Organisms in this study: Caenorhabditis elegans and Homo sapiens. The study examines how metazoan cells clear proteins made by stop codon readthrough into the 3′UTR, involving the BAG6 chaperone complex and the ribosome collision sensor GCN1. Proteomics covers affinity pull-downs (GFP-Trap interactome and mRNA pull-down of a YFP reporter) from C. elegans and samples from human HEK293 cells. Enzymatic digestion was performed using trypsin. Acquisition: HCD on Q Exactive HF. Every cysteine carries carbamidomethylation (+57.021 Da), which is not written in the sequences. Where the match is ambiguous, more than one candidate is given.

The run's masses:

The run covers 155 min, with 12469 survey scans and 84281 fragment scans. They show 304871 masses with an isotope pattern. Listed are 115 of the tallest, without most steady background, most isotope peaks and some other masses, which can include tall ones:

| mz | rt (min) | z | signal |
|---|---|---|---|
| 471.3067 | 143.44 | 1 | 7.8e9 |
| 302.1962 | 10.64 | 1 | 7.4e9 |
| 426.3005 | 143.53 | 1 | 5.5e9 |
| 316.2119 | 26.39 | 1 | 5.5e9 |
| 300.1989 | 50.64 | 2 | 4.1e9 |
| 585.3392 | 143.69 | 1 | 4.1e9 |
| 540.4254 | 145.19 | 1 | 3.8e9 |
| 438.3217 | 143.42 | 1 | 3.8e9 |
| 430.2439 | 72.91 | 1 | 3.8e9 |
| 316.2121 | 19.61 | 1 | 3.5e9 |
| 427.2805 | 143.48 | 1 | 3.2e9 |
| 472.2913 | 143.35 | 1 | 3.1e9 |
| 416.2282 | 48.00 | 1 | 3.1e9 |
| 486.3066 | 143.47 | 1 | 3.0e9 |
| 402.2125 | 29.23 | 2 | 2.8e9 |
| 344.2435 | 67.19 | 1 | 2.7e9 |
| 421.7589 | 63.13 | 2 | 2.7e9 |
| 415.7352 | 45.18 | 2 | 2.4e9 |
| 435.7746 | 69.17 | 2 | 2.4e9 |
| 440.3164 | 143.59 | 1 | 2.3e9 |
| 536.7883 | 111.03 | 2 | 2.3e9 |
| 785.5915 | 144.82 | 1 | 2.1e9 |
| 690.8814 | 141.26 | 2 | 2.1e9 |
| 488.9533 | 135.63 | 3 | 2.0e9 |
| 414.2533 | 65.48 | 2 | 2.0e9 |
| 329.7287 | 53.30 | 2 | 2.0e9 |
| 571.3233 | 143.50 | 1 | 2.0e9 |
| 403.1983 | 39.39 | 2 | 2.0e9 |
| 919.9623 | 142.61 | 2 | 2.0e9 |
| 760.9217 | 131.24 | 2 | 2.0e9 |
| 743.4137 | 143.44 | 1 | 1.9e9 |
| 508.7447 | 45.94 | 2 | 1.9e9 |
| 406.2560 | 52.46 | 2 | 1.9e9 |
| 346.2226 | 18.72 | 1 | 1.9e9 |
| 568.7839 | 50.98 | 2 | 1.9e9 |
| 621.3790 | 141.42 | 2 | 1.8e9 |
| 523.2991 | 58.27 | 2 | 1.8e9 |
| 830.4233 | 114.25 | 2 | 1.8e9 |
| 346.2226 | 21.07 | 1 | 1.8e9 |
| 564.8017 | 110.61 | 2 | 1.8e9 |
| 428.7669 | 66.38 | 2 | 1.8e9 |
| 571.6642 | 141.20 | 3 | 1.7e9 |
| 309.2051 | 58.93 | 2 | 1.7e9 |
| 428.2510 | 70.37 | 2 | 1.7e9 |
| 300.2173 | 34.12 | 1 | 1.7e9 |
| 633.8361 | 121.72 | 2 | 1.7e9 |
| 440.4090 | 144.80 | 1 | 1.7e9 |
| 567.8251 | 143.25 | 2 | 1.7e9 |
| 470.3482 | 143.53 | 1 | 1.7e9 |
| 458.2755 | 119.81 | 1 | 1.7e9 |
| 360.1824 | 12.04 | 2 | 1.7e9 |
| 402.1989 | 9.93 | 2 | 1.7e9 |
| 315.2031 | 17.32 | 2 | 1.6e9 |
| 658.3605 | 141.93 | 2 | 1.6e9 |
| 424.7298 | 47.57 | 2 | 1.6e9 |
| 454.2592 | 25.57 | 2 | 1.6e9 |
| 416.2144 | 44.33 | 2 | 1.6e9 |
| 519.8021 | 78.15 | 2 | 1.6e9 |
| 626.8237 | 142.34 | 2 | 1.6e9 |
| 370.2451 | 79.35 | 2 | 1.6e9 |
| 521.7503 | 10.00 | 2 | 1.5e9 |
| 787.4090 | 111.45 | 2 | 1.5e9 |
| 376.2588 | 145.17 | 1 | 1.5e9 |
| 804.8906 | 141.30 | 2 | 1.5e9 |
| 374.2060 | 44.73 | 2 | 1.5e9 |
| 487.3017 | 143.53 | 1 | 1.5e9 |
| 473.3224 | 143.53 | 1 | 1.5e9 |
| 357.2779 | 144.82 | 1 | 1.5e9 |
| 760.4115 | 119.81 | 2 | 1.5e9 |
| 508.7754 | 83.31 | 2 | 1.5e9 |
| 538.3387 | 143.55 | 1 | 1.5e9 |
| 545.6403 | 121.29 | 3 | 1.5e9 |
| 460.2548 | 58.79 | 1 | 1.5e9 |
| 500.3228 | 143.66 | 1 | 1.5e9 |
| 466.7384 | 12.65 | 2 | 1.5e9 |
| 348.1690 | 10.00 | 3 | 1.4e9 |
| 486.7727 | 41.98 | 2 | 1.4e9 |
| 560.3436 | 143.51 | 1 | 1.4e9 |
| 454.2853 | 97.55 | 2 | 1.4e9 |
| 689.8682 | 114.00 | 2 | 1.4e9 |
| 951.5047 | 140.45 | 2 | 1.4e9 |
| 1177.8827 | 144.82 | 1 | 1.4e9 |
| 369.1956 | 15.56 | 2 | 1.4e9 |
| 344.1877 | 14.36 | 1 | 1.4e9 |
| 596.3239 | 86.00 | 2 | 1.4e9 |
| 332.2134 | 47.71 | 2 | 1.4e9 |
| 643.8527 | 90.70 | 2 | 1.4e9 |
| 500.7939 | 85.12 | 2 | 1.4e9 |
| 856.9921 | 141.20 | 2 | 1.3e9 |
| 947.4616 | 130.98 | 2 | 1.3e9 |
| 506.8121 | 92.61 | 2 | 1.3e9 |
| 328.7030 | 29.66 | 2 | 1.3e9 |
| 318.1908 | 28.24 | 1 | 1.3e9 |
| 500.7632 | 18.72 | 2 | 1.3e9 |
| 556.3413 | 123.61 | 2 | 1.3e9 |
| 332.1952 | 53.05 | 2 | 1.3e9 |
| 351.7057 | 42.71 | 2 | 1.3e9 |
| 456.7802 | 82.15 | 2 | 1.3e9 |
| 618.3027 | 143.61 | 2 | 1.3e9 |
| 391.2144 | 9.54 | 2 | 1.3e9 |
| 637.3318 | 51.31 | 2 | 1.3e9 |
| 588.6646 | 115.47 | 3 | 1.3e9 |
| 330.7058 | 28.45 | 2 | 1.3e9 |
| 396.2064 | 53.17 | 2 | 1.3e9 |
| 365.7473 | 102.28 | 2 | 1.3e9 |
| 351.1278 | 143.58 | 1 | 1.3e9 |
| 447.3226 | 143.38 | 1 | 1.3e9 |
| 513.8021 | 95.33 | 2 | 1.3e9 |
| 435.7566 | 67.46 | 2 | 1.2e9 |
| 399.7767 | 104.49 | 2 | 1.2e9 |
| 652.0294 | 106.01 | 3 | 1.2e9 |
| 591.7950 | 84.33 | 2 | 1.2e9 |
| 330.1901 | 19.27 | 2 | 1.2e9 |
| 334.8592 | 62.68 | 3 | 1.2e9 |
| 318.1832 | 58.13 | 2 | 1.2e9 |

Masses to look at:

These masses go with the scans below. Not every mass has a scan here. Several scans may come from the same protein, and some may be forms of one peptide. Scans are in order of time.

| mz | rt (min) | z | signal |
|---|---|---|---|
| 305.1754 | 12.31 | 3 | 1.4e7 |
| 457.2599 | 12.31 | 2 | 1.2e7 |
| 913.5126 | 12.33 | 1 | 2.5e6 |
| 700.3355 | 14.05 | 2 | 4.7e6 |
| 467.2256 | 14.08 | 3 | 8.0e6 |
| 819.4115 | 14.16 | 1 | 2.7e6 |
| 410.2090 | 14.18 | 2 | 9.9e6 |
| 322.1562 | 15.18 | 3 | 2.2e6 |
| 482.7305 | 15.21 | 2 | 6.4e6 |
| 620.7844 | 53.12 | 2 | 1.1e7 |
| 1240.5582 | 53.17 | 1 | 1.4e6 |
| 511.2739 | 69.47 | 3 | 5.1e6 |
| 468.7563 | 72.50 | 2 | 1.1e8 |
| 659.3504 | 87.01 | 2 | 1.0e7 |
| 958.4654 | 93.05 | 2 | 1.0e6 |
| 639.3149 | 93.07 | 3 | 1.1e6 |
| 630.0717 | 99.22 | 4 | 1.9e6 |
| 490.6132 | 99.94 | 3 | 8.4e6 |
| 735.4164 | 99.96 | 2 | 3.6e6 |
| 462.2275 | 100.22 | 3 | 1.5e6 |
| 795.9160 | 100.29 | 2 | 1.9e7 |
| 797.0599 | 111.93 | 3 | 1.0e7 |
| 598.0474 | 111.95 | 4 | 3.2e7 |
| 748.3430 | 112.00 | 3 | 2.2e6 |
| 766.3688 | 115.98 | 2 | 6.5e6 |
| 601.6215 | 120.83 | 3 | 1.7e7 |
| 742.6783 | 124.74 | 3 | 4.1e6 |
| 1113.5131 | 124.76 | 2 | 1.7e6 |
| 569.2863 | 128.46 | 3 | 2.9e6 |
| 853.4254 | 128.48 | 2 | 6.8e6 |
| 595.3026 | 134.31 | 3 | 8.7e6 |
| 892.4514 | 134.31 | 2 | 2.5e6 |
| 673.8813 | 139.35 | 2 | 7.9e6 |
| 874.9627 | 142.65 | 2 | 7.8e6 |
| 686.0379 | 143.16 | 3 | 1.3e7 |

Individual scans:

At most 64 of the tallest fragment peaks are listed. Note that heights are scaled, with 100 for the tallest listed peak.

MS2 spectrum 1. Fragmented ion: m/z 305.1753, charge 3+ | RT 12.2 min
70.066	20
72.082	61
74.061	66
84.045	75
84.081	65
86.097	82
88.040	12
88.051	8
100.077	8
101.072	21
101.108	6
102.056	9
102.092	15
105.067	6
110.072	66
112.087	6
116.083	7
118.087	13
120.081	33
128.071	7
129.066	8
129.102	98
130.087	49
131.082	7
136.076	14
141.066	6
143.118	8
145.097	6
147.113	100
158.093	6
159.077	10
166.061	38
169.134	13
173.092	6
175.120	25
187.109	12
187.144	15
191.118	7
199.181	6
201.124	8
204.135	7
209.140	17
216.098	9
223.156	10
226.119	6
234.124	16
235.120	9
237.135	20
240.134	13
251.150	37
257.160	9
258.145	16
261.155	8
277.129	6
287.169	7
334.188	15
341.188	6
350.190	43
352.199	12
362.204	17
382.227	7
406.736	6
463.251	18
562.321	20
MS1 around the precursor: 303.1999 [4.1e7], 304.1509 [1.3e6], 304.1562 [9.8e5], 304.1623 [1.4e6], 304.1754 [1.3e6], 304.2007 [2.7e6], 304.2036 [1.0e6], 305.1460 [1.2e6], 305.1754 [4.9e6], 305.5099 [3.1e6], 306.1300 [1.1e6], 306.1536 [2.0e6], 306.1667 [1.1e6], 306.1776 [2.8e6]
Peptide candidates:
1. TIHVTSQK - 99%
Protein: Large ribosomal subunit protein mL52 (CELE_Y95D11A.1, Q9U1P7)
Peak assignments:
147.113 y1
74.061 y1^2
362.204 y3
463.251 y4
562.321 y5
350.190 y6^2
406.736 y7^2
352.199 b3
129.102 y1-H2O
130.087 y1-NH3
257.160 y2-H2O
258.145 y2-NH3
173.092 y3-NH3^2
341.188 y6-H2O^2
334.188 b3-H2O
187.144 a2
201.124 internal VT
209.140 internal HV-CO
216.098 internal SQ
223.156 internal IH-CO
237.135 internal HV
251.150 internal IH
72.082 imm. V
84.045 imm. Q-NH3
84.081 imm. K-NH3
86.097 imm. L/I
101.072 imm. Q
101.108 imm. K
110.072 imm. H

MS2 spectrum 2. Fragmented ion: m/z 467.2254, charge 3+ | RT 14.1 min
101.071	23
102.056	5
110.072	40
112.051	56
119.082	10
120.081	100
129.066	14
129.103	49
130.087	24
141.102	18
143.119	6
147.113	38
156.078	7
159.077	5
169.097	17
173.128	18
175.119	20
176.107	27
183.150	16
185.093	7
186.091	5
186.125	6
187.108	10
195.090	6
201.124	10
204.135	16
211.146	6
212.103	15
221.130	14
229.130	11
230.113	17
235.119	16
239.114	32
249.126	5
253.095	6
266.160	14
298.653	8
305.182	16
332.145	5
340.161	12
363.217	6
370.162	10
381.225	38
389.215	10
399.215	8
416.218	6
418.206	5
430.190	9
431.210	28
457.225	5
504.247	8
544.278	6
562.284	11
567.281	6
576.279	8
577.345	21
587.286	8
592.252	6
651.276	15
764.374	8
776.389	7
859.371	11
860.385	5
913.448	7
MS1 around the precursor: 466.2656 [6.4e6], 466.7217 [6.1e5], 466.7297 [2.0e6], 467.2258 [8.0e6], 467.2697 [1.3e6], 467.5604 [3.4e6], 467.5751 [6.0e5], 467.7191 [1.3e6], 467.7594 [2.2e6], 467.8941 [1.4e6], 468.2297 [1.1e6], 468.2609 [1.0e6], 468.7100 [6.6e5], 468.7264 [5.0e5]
Peptide candidates:
1. FTHTHDVEQTGK - 99%
Protein: Laminin-like protein epi-1 (epi-1, Q21313)
Peak assignments:
147.113 y1
204.135 y2
305.182 y3
562.284 y5
776.389 y7
913.448 y8
457.225 y8^2
576.279 y10^2
418.206 y11^3
249.126 b2
370.162 b6^2
129.103 y1-H2O
130.087 y1-NH3
186.125 y2-H2O
187.108 y2-NH3
416.218 y4-NH3
544.278 y5-H2O
567.281 y10-H2O^2
221.130 a2
340.161 internal THT
101.071 imm. Q
102.056 imm. E
110.072 imm. H
120.081 imm. F

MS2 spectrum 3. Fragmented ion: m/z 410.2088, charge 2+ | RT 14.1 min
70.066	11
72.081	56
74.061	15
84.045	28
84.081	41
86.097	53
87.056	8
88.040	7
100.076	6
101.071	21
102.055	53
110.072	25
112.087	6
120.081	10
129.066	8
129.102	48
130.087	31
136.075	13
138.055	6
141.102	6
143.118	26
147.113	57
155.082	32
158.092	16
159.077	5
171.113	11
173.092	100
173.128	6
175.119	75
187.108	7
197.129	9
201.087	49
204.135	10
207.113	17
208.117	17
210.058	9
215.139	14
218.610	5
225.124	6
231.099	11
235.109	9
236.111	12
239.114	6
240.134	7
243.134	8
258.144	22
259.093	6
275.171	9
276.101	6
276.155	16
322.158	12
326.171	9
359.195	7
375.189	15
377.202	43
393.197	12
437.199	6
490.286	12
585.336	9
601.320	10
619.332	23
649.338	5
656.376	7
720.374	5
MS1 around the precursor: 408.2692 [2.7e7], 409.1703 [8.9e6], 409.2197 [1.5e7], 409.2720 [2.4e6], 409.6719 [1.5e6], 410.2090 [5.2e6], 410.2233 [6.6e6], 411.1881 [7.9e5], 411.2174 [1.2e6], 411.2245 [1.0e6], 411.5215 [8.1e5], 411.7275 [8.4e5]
Peptide candidates:
1. AEEITEK - 90%
Protein: Laminin-like protein epi-1 (epi-1, Q21313)
Peak assignments:
147.113 y1
276.155 y2
377.202 y3
490.286 y4
619.332 y5
201.087 b2
129.102 y1-H2O
130.087 y1-NH3
258.144 y2-H2O
359.195 y3-H2O
601.320 y5-H2O
173.092 a2
74.061 imm. T
84.045 imm. E-H2O
84.081 imm. K-NH3
86.097 imm. L/I
102.055 imm. E

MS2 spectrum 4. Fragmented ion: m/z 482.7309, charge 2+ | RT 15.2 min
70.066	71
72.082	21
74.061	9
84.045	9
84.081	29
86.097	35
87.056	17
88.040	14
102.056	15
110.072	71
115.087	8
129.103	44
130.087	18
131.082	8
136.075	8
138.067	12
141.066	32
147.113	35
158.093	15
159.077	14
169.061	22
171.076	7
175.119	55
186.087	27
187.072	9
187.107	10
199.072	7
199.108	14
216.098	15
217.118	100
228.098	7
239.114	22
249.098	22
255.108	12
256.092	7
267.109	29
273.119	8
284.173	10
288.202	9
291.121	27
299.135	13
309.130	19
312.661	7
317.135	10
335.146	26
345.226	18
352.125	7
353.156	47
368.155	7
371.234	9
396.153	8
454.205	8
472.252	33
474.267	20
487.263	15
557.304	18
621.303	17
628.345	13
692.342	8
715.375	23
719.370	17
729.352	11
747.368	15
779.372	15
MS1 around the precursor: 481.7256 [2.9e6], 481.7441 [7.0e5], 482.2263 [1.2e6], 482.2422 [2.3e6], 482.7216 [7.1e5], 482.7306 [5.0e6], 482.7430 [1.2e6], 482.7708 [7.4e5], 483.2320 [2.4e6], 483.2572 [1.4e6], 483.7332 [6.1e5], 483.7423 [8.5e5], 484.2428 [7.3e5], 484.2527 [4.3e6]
Peptide candidates:
1. ANSAM[Oxidation]EGIR - 99%
Protein: Laminin-like protein epi-1 (epi-1, Q21313)
Peak assignments:
175.119 y1
288.202 y2
345.226 y3
474.267 y4
621.303 y5
692.342 y6
779.372 y7
186.087 b2
273.119 b3
557.304 y5-CH4SO
628.345 y6-CH4SO
715.375 y7-CH4SO
169.061 b2-NH3
255.108 b3-H2O
256.092 b3-NH3
158.093 a2
84.045 imm. E-H2O
86.097 imm. L/I
87.056 imm. N
102.056 imm. E

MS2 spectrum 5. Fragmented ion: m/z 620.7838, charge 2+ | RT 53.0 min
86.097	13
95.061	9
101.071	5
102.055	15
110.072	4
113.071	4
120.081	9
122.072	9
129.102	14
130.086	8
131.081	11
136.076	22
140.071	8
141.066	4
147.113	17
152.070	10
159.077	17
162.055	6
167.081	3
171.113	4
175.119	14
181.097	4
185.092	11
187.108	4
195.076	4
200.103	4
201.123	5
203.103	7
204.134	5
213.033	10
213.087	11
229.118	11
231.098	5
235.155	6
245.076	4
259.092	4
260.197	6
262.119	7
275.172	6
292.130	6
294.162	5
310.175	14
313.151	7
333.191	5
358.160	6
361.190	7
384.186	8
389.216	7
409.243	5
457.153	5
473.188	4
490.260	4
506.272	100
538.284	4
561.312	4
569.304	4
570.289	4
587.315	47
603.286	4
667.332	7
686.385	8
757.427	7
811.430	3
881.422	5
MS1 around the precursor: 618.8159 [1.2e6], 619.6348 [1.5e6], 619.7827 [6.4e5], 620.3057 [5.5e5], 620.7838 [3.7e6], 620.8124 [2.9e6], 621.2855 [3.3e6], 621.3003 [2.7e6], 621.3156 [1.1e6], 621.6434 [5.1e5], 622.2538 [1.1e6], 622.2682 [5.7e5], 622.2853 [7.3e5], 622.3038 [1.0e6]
Peptide candidates:
1. ETEDVEEVYK - 99%
Protein: Large ribosomal subunit protein mL52 (CELE_Y95D11A.1, Q9U1P7)
Peak assignments:
147.113 y1
310.175 y2
409.243 y3
538.284 y4
667.332 y5
881.422 y7
231.098 b2
129.102 y1-H2O
130.086 y1-NH3
213.087 b2-H2O
457.153 b4-H2O
102.055 a1
203.103 a2
358.160 internal VEE
473.188 internal EDVE
136.076 imm. Y

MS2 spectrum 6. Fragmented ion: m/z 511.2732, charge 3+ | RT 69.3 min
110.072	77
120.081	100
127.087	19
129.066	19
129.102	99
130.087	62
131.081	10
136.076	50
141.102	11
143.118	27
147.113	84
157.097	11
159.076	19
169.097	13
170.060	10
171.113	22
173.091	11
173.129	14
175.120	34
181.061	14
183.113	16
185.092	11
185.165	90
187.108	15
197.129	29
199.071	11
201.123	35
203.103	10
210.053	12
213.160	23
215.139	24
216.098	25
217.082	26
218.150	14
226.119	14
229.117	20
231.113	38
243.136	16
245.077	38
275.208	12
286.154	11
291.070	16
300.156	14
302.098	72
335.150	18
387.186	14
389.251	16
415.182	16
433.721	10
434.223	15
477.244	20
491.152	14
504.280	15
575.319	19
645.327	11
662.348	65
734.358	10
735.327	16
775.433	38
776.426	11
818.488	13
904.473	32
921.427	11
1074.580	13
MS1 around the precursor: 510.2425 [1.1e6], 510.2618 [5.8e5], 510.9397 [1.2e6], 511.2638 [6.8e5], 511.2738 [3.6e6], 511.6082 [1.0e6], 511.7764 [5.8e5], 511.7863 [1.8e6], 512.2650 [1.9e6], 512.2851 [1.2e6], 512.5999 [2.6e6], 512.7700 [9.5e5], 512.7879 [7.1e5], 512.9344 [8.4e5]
Peptide candidates:
1. VLDEGLEISADNKK with an M+1 precursor - 99%
Protein: Galectin (lec-4, Q18625)
Peak assignments:
147.113 y1
275.208 y2
389.251 y3
504.280 y4
575.319 y5
662.348 y6
775.433 y7
904.473 y8
1074.580 y10
213.160 b2
129.102 y1-H2O
130.087 y1-NH3
645.327 y6-NH3
185.165 a2
300.156 internal EGL
302.098 internal DEG
387.186 internal ISAD
415.182 internal LDEG

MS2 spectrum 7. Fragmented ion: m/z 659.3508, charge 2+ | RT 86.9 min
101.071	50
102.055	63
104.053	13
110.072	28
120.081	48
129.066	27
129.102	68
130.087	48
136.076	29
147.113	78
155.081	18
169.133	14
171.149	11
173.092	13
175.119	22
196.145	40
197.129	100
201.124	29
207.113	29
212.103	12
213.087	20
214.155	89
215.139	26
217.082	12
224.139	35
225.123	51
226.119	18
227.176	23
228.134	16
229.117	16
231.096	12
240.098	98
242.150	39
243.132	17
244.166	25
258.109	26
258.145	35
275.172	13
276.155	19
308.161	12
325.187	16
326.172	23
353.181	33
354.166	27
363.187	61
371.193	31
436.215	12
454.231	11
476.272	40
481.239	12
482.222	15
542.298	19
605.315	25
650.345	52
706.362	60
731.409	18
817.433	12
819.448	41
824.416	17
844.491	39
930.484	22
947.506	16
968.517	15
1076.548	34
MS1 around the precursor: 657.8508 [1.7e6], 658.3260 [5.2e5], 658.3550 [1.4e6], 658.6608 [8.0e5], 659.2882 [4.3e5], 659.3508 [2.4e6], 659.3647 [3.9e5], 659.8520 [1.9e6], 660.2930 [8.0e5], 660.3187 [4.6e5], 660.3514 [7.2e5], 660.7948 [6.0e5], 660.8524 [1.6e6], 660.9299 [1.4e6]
Peptide candidates:
1. QLEQLTELSEK - 99%
Protein: Laminin-like protein epi-1 (epi-1, Q21313)
Peak assignments:
147.113 y1
276.155 y2
363.187 y3
476.272 y4
605.315 y5
706.362 y6
819.448 y7
947.506 y8
1076.548 y9
242.150 b2
371.193 b3
129.102 y1-H2O
130.087 y1-NH3
258.145 y2-H2O
930.484 y8-NH3
224.139 b2-H2O
225.123 b2-NH3
353.181 b3-H2O
354.166 b3-NH3
481.239 b4-H2O
482.222 b4-NH3
824.416 b7-H2O
101.071 a1
214.155 a2
650.345 prec-H2O^2
197.129 internal LT-H2O
201.124 internal LS
213.087 internal TE-H2O
215.139 internal LT
217.082 internal SE
231.096 internal TE
240.098 internal EQ-H2O
243.132 internal LE
258.109 internal EQ
102.055 imm. E

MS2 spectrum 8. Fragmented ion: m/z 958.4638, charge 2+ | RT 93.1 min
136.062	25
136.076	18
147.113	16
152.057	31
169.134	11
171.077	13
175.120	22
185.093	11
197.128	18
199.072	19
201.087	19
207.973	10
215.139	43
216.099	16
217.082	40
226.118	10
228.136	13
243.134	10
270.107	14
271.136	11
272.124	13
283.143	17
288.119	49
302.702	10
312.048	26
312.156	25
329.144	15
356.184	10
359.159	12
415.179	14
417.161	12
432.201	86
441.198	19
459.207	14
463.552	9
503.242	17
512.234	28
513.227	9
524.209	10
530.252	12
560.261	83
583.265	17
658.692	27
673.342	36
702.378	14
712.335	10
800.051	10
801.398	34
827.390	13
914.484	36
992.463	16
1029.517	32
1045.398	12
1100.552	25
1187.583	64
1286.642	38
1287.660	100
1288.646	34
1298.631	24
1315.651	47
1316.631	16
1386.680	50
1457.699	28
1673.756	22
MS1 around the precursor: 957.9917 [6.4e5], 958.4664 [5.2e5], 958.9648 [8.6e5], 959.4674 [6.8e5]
Peptide candidates:
1. EISEAAQSADIQIGAPCR - 99%
Protein: Cysteine and histidine-rich domain-containing protein 1 (chp-1, G5EEI8)
Peak assignments:
175.120 y1
432.201 y3
503.242 y4
560.261 y5
673.342 y6
801.398 y7
914.484 y8
1029.517 y9
1100.552 y10
1187.583 y11
1315.651 y12
1386.680 y13
1457.699 y14
243.134 b2
459.207 b4
530.252 b5
415.179 y3-NH3
1298.631 y12-NH3
312.156 b3-H2O
441.198 b4-H2O
512.234 b5-H2O
583.265 b6-H2O
215.139 a2
199.072 internal SE-H2O
201.087 internal EA
216.099 internal QS
217.082 internal SE
226.118 internal GAP
270.107 internal SEA-H2O
272.124 internal EAA
288.119 internal SEA
359.159 internal SEAA

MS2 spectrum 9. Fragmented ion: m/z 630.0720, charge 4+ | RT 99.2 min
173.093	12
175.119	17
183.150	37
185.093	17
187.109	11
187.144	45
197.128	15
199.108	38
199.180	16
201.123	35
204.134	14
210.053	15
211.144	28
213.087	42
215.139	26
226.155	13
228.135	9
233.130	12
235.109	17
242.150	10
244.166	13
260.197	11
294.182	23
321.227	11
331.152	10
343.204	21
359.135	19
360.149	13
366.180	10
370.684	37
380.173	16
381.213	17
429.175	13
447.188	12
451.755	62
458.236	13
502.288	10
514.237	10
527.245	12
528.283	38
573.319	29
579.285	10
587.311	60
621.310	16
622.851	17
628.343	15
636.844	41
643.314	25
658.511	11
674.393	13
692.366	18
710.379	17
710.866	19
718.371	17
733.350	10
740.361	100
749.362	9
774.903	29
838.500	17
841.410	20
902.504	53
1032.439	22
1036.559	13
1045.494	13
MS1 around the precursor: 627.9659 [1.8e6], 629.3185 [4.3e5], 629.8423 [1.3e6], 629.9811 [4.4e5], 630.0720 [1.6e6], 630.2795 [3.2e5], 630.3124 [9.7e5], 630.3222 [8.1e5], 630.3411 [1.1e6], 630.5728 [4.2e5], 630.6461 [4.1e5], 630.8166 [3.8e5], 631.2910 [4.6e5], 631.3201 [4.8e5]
Peptide candidates:
1. KPIYTAPHQHVFEQTPDFSFK - 99%
Protein: Large ribosomal subunit protein mL52 (CELE_Y95D11A.1, Q9U1P7)
Peak assignments:
294.182 y2
381.213 y3
528.283 y4
643.314 y5
740.361 y6
370.684 y6^2
841.410 y7
226.155 b2
674.393 b6
1036.559 b9
587.311 b10^2
636.844 b11^2
710.379 b12^2
774.903 b13^2
321.227 b3-H2O
447.188 internal PDFS

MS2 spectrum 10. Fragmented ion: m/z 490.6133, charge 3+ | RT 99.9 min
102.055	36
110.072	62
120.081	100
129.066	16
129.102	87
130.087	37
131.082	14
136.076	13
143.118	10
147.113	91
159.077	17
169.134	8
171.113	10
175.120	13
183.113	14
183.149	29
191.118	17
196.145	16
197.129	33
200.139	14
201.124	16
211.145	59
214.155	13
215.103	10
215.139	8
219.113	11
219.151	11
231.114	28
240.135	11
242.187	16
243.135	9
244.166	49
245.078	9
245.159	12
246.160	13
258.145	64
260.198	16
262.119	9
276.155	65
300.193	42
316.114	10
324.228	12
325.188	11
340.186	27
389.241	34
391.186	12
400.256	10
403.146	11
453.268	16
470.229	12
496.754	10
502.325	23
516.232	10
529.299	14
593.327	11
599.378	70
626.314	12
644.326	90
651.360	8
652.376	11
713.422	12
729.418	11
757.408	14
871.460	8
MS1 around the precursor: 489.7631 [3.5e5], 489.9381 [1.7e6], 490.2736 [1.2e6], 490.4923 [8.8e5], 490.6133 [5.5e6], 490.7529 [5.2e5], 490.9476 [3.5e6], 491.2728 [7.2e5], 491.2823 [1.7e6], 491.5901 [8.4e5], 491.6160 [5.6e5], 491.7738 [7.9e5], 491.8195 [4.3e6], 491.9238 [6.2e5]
Peptide candidates:
1. KLSAEDLNPLIEK - 99%
Protein: SRP54-type proteins GTP-binding domain-containing protein (CELE_F38A1.8, G4RYA5)
Peak assignments:
147.113 y1
276.155 y2
389.241 y3
502.325 y4
599.378 y5
300.193 y5^2
713.422 y6
242.187 b2
400.256 b4
529.299 b5
644.326 b6
757.408 b7
871.460 b8
129.102 y1-H2O
130.087 y1-NH3
258.145 y2-H2O
626.314 b6-H2O
729.418 a7
316.114 internal AED
324.228 internal PLI
325.188 internal LNP
403.146 internal SAED
102.055 imm. E

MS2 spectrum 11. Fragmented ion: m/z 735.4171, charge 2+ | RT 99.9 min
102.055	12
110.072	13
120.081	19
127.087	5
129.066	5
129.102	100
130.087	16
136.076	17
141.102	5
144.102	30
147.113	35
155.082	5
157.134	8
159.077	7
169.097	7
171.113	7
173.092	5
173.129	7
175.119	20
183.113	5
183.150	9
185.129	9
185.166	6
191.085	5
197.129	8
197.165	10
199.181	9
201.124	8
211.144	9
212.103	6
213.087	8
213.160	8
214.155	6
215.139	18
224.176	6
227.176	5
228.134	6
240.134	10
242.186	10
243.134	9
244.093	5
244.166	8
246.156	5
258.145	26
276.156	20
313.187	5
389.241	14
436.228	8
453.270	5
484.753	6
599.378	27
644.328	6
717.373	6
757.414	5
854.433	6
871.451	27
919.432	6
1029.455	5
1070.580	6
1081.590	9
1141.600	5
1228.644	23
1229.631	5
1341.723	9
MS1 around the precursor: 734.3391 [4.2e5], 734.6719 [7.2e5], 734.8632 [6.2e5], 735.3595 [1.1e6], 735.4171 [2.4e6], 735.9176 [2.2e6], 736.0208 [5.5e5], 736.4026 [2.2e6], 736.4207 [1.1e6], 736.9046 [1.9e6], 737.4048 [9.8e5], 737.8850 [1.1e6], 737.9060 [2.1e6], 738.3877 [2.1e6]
The same neutral mass as scan 10, at another charge and at about the same time. The peaks in common include scan 10's b2, b6, b7, b8, y1, y2, y3 and y5.
Peptide candidates:
1. KLSAEDLNPLIEK - 99%
Protein: SRP54-type proteins GTP-binding domain-containing protein (CELE_F38A1.8, G4RYA5)
Peak assignments:
147.113 y1
276.156 y2
389.241 y3
599.378 y5
1070.580 y9
1141.600 y10
1228.644 y11
1341.723 y12
242.186 b2
644.328 b6
757.414 b7
871.451 b8
436.228 b8^2
484.753 b9^2
1081.590 b10
129.102 y1-H2O
130.087 y1-NH3
258.145 y2-H2O
224.176 b2-H2O
854.433 b8-NH3
453.270 internal PLIE
102.055 imm. E

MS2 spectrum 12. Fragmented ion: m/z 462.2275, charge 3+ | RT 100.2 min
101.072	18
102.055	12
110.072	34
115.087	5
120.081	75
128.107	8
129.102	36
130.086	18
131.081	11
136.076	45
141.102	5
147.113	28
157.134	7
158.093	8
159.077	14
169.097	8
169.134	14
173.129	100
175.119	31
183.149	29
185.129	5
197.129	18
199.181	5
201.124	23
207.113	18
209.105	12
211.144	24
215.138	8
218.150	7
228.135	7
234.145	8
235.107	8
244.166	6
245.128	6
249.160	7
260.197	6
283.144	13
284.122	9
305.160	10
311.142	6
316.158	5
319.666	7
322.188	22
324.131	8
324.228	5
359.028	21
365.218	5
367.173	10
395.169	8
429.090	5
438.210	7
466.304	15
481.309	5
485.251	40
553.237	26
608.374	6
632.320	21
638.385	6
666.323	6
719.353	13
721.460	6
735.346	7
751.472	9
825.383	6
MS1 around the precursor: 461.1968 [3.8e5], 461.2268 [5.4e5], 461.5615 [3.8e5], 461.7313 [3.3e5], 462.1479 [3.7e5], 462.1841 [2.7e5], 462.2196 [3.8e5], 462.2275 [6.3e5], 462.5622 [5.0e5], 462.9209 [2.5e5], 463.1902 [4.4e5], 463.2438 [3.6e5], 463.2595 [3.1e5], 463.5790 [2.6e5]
Peptide candidates:
1. SAAHADISFYFR - 99%
Protein: Laminin-like protein epi-1 (epi-1, Q21313)
Peak assignments:
175.119 y1
322.188 y2
485.251 y3
632.320 y4
719.353 y5
159.077 b2
367.173 b4
438.210 b5
553.237 b6
666.323 b7
158.093 y1-NH3
305.160 y2-NH3
735.346 b8-H2O
131.081 a2
324.131 internal HAD
395.169 internal AHAD
110.072 imm. H
120.081 imm. F
136.076 imm. Y

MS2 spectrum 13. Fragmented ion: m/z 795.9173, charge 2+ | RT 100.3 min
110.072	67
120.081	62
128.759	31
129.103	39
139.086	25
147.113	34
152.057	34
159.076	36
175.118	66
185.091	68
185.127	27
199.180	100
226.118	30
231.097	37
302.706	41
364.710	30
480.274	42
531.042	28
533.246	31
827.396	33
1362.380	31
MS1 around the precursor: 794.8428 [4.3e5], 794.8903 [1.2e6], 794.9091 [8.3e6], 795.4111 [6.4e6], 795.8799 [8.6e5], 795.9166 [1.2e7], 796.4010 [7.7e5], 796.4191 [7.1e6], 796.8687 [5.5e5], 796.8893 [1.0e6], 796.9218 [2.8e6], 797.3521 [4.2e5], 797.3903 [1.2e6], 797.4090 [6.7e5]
Peptide candidates: not identified

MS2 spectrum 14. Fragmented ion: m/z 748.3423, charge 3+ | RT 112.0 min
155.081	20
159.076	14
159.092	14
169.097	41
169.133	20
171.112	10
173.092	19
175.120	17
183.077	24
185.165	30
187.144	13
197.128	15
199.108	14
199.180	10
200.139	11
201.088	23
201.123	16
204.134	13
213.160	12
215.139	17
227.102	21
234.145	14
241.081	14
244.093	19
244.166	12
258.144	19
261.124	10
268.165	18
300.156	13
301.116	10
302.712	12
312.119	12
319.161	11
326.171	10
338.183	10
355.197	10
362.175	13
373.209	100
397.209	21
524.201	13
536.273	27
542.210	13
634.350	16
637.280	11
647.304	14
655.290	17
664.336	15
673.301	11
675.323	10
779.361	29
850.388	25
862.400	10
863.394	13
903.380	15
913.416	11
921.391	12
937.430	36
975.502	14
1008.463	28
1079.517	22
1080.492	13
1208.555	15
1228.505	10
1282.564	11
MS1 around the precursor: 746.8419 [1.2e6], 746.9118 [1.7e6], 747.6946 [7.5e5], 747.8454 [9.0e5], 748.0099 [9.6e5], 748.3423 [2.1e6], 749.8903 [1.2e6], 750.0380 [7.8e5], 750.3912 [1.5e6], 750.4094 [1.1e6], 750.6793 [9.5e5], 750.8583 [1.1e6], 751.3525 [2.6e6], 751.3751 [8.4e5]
Peptide candidates:
1. EAEETLM[Oxidation]TLEAASADQYPEK with an M+1 precursor - 99%
Protein: Laminin-like protein epi-1 (epi-1, Q21313)
Peak assignments:
373.209 y3
536.273 y4
664.336 y5
779.361 y6
850.388 y7
937.430 y8
1008.463 y9
1079.517 y10
1208.555 y11
201.088 b2
673.301 b6
921.391 b8
258.144 y2-H2O
355.197 y3-H2O
647.304 y5-NH3
183.077 b2-H2O
312.119 b3-H2O
542.210 b5-H2O
655.290 b6-H2O
903.380 b8-H2O
173.092 a2
159.076 internal AS
187.144 internal TL-CO
197.128 internal TL-H2O
199.108 internal PE-CO
215.139 internal TL
227.102 internal PE
244.093 internal DQ
261.124 internal YP
362.175 internal TLM[Oxidation]

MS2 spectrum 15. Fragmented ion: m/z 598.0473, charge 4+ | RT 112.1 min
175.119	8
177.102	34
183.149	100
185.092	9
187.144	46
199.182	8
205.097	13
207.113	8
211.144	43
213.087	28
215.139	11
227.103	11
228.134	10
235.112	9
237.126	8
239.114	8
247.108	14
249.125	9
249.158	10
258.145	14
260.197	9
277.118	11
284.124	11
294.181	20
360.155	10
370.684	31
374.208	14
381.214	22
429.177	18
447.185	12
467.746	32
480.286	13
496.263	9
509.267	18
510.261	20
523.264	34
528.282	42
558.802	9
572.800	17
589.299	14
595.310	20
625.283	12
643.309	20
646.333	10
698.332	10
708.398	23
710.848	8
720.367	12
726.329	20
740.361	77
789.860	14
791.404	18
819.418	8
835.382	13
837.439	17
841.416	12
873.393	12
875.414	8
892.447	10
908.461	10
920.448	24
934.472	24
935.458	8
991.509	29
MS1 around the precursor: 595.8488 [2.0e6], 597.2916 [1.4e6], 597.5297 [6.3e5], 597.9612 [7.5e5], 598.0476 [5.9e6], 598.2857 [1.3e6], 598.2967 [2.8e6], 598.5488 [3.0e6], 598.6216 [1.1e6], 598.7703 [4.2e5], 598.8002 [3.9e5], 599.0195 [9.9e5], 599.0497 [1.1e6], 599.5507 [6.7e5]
Relative to scan 9, the neutral mass is about 128.10 Da lighter. Shared peaks include that scan's y2, y3, y4, y5, y6, y6^2 and y7. Moved by the same mass, divided by the ion's charge: scan 9's b9 to 908.461 (b8 here), b10^2 to 523.264 (b9^2 here), b11^2 to 572.800 (b10^2 here), b12^2 to 646.333 (b11^2 here), b13^2 to 710.848 (b12^2 here).
Peptide candidates:
1. PIYTAPHQHVFEQTPDFSFK - 99%
Protein: Large ribosomal subunit protein mL52 (CELE_Y95D11A.1, Q9U1P7)
Peak assignments:
294.181 y2
381.214 y3
528.282 y4
643.309 y5
740.361 y6
370.684 y6^2
841.416 y7
211.144 b2
374.208 b3
908.461 b8
523.264 b9^2
572.800 b10^2
646.333 b11^2
710.848 b12^2
183.149 a2
185.092 internal PD-CO
213.087 internal PD
249.125 internal FE-CO
277.118 internal FE
360.155 internal PDF
447.185 internal PDFS

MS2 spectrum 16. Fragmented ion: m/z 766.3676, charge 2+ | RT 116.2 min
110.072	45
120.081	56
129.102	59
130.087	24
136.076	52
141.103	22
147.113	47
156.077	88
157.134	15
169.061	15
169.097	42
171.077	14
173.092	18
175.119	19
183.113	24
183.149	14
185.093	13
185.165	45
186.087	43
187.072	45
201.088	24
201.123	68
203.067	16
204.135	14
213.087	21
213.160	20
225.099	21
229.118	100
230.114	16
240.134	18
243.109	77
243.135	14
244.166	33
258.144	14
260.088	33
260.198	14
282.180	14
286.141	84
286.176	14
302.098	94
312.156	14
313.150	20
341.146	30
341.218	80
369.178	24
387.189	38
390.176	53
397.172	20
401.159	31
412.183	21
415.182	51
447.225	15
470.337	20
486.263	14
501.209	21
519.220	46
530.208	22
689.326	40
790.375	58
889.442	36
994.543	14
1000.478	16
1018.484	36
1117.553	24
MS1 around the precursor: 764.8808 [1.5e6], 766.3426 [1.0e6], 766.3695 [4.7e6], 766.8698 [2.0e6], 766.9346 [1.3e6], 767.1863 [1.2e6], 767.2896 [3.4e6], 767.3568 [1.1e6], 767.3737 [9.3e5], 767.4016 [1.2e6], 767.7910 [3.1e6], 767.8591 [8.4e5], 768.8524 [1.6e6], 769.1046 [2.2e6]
Peptide candidates:
1. IDGEVEVTGIEFSH - 99%
Protein: Galectin (lec-4, Q18625)
Peak assignments:
156.077 y1
243.109 y2
390.176 y3
519.220 y4
689.326 y6
790.375 y7
889.442 y8
1018.484 y9
1117.553 y10
229.118 b2
286.141 b3
415.182 b4
225.099 y2-H2O
501.209 y4-H2O
1000.478 y9-H2O
397.172 b4-H2O
201.123 a2
258.144 a3
387.189 a4
169.061 internal GE-H2O
187.072 internal GE
243.135 internal IE
302.098 internal DGE
447.225 internal GIEF
110.072 imm. H
120.081 imm. F

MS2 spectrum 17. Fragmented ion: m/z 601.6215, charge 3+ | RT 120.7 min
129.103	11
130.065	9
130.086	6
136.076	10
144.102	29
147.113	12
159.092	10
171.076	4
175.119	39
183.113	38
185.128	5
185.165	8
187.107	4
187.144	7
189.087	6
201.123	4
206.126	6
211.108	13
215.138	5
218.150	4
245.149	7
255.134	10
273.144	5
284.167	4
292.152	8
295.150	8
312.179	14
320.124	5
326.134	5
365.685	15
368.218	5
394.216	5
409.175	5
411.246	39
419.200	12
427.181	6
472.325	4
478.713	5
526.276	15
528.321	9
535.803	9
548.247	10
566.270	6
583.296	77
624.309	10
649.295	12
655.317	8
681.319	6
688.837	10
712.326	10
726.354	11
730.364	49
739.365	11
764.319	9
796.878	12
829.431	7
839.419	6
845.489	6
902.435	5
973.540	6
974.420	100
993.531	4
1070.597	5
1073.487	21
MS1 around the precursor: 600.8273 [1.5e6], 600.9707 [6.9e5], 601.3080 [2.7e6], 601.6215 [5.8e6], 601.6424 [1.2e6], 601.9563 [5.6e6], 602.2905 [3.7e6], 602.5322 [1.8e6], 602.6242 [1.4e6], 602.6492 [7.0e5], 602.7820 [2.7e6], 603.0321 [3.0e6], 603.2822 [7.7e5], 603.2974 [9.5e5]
Peptide candidates:
1. [Gln->pyro-Glu]-QVDTERFDVFGDVHR - 99%
Protein: Laminin-like protein epi-1 (epi-1, Q21313)
Peak assignments:
175.119 y1
312.179 y2
411.246 y3
206.126 y3^2
526.276 y4
583.296 y5
292.152 y5^2
730.364 y6
365.685 y6^2
829.431 y7
624.309 y10^2
688.837 y11^2
739.365 y12^2
796.878 y13^2
211.108 b2
326.134 b3
427.181 b4
712.326 b6
974.420 b8
1073.487 b9
295.150 y2-NH3
394.216 y3-NH3
566.270 y5-NH3
409.175 b4-H2O
478.713 b8-H2O^2
183.113 a2
320.124 internal FGD
548.247 internal ERFD

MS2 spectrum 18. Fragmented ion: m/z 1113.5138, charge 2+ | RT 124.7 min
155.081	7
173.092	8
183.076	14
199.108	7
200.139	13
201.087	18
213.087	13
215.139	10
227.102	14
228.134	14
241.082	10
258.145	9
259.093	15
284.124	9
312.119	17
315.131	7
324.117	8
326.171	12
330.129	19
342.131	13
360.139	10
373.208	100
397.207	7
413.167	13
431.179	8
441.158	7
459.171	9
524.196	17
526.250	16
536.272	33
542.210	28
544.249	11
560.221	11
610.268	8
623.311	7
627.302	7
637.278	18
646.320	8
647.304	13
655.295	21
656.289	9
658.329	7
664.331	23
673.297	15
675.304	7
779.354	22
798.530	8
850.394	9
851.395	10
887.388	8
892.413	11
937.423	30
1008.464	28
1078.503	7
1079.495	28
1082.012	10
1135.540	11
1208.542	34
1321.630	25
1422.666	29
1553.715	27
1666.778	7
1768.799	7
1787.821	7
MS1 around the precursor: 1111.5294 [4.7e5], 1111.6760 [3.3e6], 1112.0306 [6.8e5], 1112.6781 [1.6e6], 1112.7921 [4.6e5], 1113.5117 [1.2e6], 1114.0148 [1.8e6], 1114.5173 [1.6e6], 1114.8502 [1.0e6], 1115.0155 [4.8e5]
Peptide candidates:
1. EAEETLMTLEAASADQYPEK - 99%
Protein: Laminin-like protein epi-1 (epi-1, Q21313)
Peak assignments:
373.208 y3
536.272 y4
664.331 y5
779.354 y6
850.394 y7
937.423 y8
1008.464 y9
1079.495 y10
1208.542 y11
1321.630 y12
1422.666 y13
1553.715 y14
1666.778 y15
201.087 b2
330.129 b3
459.171 b4
560.221 b5
673.297 b6
258.145 y2-H2O
646.320 y5-H2O
647.304 y5-NH3
183.076 b2-H2O
312.119 b3-H2O
441.158 b4-H2O
542.210 b5-H2O
655.295 b6-H2O
887.388 b8-H2O
173.092 a2
431.179 a4
199.108 internal PE-CO
215.139 internal TL
227.102 internal PE
241.082 internal EE-H2O
259.093 internal EE
315.131 internal ADQ
342.131 internal EET-H2O
360.139 internal EET
851.395 y7 13C

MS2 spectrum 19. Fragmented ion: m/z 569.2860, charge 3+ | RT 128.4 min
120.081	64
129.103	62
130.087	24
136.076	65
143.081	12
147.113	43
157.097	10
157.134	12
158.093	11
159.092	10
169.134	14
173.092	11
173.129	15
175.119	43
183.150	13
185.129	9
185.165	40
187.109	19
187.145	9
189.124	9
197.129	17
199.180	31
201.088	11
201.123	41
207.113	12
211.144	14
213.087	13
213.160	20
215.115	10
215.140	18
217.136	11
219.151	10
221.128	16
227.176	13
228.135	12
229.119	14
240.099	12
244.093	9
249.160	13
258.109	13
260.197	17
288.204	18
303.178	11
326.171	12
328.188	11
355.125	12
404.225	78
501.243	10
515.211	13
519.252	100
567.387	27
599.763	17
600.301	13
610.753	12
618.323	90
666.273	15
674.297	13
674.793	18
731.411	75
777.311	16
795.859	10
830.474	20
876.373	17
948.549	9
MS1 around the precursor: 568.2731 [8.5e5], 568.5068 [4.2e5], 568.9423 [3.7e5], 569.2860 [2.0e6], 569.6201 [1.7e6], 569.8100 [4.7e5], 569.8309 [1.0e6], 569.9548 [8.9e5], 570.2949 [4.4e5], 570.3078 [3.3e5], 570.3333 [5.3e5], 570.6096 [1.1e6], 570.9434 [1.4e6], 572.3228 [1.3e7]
Peptide candidates:
1. AAEQDFDVVLVDTAGR - 99%
Protein: SRP54-type proteins GTP-binding domain-containing protein (CELE_F38A1.8, G4RYA5)
Peak assignments:
175.119 y1
303.178 y3
404.225 y4
519.252 y5
618.323 y6
731.411 y7
830.474 y8
143.081 b2
515.211 b5
777.311 b7
876.373 b8
158.093 y1-NH3
215.115 y2-NH3
501.243 y5-H2O
173.092 internal TA
185.165 internal VL-CO
201.088 internal AE
213.160 internal VL
240.099 internal EQ-H2O
244.093 internal QD
258.109 internal EQ
328.188 internal LVD
120.081 imm. F

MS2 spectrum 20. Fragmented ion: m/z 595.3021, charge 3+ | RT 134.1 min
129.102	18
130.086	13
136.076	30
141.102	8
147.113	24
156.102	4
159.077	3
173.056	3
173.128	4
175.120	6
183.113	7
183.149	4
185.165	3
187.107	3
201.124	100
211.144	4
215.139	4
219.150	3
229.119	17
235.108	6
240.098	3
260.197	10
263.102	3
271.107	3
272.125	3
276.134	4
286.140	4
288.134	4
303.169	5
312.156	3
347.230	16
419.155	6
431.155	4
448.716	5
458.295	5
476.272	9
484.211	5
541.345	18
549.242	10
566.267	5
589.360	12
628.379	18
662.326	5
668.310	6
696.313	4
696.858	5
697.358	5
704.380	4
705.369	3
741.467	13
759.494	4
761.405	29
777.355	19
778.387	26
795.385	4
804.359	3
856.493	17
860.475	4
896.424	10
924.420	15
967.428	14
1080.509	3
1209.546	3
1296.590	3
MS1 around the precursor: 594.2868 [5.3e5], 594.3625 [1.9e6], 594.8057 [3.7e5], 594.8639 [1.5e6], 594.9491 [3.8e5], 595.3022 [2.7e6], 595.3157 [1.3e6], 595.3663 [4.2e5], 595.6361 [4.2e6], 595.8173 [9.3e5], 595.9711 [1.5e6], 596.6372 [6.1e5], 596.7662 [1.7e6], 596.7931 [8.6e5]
Peptide candidates:
1. DLYNRDFVGDIESLK - 99%
Protein: Laminin-like protein epi-1 (epi-1, Q21313)
Peak assignments:
147.113 y1
260.197 y2
347.230 y3
476.272 y4
589.360 y5
704.380 y6
761.405 y7
860.475 y8
696.858 y12^2
778.387 y13^2
229.119 b2
662.326 b5
777.355 b6
924.420 b7
1080.509 b9
129.102 y1-H2O
130.086 y1-NH3
201.124 a2
896.424 a7
173.056 internal GD
235.108 internal DF-CO
263.102 internal DF
272.125 internal VGD
286.140 internal GDI
549.242 internal YNRD
136.076 imm. Y
697.358 y12^2 13C

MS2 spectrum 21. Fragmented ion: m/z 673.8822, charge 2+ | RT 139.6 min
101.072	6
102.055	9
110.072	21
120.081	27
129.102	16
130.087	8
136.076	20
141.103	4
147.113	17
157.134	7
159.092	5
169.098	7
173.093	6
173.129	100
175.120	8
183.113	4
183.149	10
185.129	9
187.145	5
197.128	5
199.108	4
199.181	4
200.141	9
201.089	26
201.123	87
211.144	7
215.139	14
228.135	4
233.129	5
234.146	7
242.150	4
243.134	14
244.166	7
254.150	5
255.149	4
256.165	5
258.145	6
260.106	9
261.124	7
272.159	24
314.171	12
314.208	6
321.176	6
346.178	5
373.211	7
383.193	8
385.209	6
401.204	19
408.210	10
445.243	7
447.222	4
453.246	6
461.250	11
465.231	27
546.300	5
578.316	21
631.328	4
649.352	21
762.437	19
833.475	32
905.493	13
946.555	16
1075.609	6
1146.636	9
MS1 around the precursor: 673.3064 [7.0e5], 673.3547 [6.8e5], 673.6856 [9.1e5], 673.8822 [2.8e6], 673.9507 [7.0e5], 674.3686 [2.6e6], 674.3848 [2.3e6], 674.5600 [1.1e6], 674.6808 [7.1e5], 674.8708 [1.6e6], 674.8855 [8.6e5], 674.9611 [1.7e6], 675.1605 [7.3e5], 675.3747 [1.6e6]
Peptide candidates:
1. SLAEIALAIGSSSK - 99%
Protein: Laminin-like protein epi-1 (epi-1, Q21313)
Peak assignments:
147.113 y1
234.146 y2
321.176 y3
408.210 y4
465.231 y5
578.316 y6
649.352 y7
762.437 y8
833.475 y9
946.555 y10
1075.609 y11
1146.636 y12
201.123 b2
272.159 b3
401.204 b4
129.102 y1-H2O
130.087 y1-NH3
447.222 y5-H2O
373.211 y8-NH3^2
183.113 b2-H2O
254.150 b3-H2O
383.193 b4-H2O
173.129 a2
244.166 a3
157.134 internal LA-CO
173.093 internal AE-CO
185.129 internal LA
201.089 internal AE
215.139 internal EI-CO
242.150 internal AIG
243.134 internal EI
256.165 internal ALA
258.145 internal IGS
314.171 internal LAE
385.209 internal AEIA
102.055 imm. E

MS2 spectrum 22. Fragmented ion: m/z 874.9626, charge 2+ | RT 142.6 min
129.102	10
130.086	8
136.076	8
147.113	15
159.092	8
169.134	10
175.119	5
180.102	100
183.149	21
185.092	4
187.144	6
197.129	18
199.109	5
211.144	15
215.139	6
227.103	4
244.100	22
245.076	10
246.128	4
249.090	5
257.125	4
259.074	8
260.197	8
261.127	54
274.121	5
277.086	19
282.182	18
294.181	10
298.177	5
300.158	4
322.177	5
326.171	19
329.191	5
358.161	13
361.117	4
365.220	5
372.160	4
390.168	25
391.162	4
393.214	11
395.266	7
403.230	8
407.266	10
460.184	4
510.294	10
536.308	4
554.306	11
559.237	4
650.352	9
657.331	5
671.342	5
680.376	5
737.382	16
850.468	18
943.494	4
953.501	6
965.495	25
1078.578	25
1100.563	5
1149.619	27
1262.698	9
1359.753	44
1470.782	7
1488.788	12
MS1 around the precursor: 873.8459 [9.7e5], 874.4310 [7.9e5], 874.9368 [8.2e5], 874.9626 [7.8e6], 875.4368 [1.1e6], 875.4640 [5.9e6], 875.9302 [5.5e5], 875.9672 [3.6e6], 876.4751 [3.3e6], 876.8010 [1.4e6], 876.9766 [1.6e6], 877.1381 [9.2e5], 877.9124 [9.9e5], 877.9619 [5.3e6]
Peptide candidates:
1. LM[Oxidation]EPLALDLSNEFLK - 99%
Protein: Laminin-like protein epi-1 (epi-1, Q21313)
Peak assignments:
147.113 y1
260.197 y2
407.266 y3
536.308 y4
650.352 y5
737.382 y6
850.468 y7
965.495 y8
1078.578 y9
1149.619 y10
1262.698 y11
1359.753 y12
680.376 y12^2
1488.788 y13
261.127 b2
390.168 b3
671.342 b6
129.102 y1-H2O
130.086 y1-NH3
1470.782 y13-H2O
197.129 b2-CH4SO
326.171 b3-CH4SO
372.160 b3-H2O
183.149 internal PL-CO
199.109 internal EP-CO
211.144 internal PL
227.103 internal EP
249.090 internal M[Oxidation]E-CO
259.074 internal M[Oxidation]E-H2O
277.086 internal M[Oxidation]E
282.182 internal PLA
300.158 internal ALD
391.162 internal NEF
395.266 internal PLAL
510.294 internal PLALD

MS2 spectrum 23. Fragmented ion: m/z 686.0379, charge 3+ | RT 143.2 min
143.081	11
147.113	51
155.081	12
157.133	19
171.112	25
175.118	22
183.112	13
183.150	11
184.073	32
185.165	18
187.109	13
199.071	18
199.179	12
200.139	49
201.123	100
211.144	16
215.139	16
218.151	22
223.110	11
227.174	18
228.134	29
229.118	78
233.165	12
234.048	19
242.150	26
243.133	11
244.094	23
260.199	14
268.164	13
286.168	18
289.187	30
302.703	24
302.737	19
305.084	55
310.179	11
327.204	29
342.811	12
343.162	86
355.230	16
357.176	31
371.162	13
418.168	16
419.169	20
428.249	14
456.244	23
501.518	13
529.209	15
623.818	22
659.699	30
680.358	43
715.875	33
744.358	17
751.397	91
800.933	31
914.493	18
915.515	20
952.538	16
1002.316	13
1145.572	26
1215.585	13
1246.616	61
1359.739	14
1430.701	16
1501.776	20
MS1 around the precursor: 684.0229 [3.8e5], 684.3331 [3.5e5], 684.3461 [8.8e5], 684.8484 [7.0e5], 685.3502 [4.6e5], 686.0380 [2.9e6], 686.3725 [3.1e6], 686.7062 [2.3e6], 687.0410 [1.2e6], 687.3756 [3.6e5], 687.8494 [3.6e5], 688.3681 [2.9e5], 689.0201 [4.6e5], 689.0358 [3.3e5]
Peptide candidates:
1. VENLVAAITDDLERVEAAK - 99%
Protein: Laminin-like protein epi-1 (epi-1, Q21313)
Peak assignments:
147.113 y1
218.151 y2
289.187 y3
915.515 y8
1145.572 y10
1246.616 y11
623.818 y11^2
680.358 y12^2
715.875 y13^2
1501.776 y14
751.397 y14^2
800.933 y15^2
914.493 y17^2
229.118 b2
343.162 b3
456.244 b4
200.139 y2-H2O
201.123 a2
428.249 a4
143.081 internal AA
171.112 internal VA
215.139 internal IT
228.134 internal NL
242.150 internal VAA
243.133 internal LE
244.094 internal EN
327.204 internal NLV
357.176 internal ENL

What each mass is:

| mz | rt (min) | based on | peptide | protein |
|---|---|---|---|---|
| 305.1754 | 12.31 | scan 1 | TIHVTSQK | Large ribosomal subunit protein mL52 (Q9U1P7) |
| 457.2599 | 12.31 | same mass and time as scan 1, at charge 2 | TIHVTSQK | Large ribosomal subunit protein mL52 (Q9U1P7) |
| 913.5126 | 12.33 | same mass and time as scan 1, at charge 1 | TIHVTSQK | Large ribosomal subunit protein mL52 (Q9U1P7) |
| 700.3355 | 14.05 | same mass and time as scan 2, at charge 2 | FTHTHDVEQTGK | epi-1 |
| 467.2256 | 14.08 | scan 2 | FTHTHDVEQTGK | epi-1 |
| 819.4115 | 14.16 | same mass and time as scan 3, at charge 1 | AEEITEK | epi-1 |
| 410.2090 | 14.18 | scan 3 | AEEITEK | epi-1 |
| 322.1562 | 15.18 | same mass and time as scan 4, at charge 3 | ANSAM[Oxidation]EGIR | epi-1 |
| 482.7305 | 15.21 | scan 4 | ANSAM[Oxidation]EGIR | epi-1 |
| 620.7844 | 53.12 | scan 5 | ETEDVEEVYK | Large ribosomal subunit protein mL52 (Q9U1P7) |
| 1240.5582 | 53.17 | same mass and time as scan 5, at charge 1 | ETEDVEEVYK | Large ribosomal subunit protein mL52 (Q9U1P7) |
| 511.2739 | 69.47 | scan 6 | VLDEGLEISADNKK with an M+1 precursor | lec-4 |
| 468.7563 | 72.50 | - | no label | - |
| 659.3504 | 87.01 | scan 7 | QLEQLTELSEK | epi-1 |
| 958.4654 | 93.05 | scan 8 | EISEAAQSADIQIGAPCR | chp-1 |
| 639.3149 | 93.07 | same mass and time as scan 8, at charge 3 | EISEAAQSADIQIGAPCR | chp-1 |
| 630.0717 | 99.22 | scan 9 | KPIYTAPHQHVFEQTPDFSFK | Large ribosomal subunit protein mL52 (Q9U1P7) |
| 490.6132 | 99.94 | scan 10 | KLSAEDLNPLIEK | SRP54-type proteins GTP-binding domain-containing protein (G4RYA5) |
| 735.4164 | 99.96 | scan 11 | KLSAEDLNPLIEK | SRP54-type proteins GTP-binding domain-containing protein (G4RYA5) |
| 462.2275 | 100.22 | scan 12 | SAAHADISFYFR | epi-1 |
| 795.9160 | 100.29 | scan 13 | no label | - |
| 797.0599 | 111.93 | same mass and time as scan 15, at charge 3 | PIYTAPHQHVFEQTPDFSFK | Large ribosomal subunit protein mL52 (Q9U1P7) |
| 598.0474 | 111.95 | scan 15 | PIYTAPHQHVFEQTPDFSFK | Large ribosomal subunit protein mL52 (Q9U1P7) |
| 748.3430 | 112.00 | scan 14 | EAEETLM[Oxidation]TLEAASADQYPEK with an M+1 precursor | epi-1 |
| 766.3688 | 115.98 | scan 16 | IDGEVEVTGIEFSH | lec-4 |
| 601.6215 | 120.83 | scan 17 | [Gln->pyro-Glu]-QVDTERFDVFGDVHR | epi-1 |
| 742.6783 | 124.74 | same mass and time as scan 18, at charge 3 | EAEETLMTLEAASADQYPEK | epi-1 |
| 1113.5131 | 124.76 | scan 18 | EAEETLMTLEAASADQYPEK | epi-1 |
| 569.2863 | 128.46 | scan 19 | AAEQDFDVVLVDTAGR | SRP54-type proteins GTP-binding domain-containing protein (G4RYA5) |
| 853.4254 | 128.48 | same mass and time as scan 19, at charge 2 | AAEQDFDVVLVDTAGR | SRP54-type proteins GTP-binding domain-containing protein (G4RYA5) |
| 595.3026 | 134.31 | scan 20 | DLYNRDFVGDIESLK | epi-1 |
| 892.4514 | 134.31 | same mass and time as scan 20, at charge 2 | DLYNRDFVGDIESLK | epi-1 |
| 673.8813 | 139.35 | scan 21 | SLAEIALAIGSSSK | epi-1 |
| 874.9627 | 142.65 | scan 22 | LM[Oxidation]EPLALDLSNEFLK | epi-1 |
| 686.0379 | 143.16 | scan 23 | VENLVAAITDDLERVEAAK | epi-1 |

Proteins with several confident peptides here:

- Scans 1, 5, 9 and 15: 4 peptides of Large ribosomal subunit protein mL52 (CELE_Y95D11A.1, Q9U1P7). These scans cover residues 56-76, 80-87 and 108-117 of its 144 residues.
- Scans 2, 3, 4, 7, 12, 14, 17, 18, 20, 21, 22 and 23: 11 peptides of Laminin-like protein epi-1 (epi-1, Q21313). These scans cover residues 932-943, 1365-1379, 2256-2269, 2280-2299, 2371-2389, 2552-2562, 2617-2632, 2713-2724, 2848-2862 and 3652-3666 of its 3672 residues.
- Scans 6 and 16: 2 peptides of Galectin (lec-4, Q18625). These scans cover residues 103-116 and 270-283 of its 283 residues.
- Scans 10, 11 and 19: 2 peptides of SRP54-type proteins GTP-binding domain-containing protein (CELE_F38A1.8, G4RYA5). These scans cover residues 326-338 and 496-511 of its 625 residues.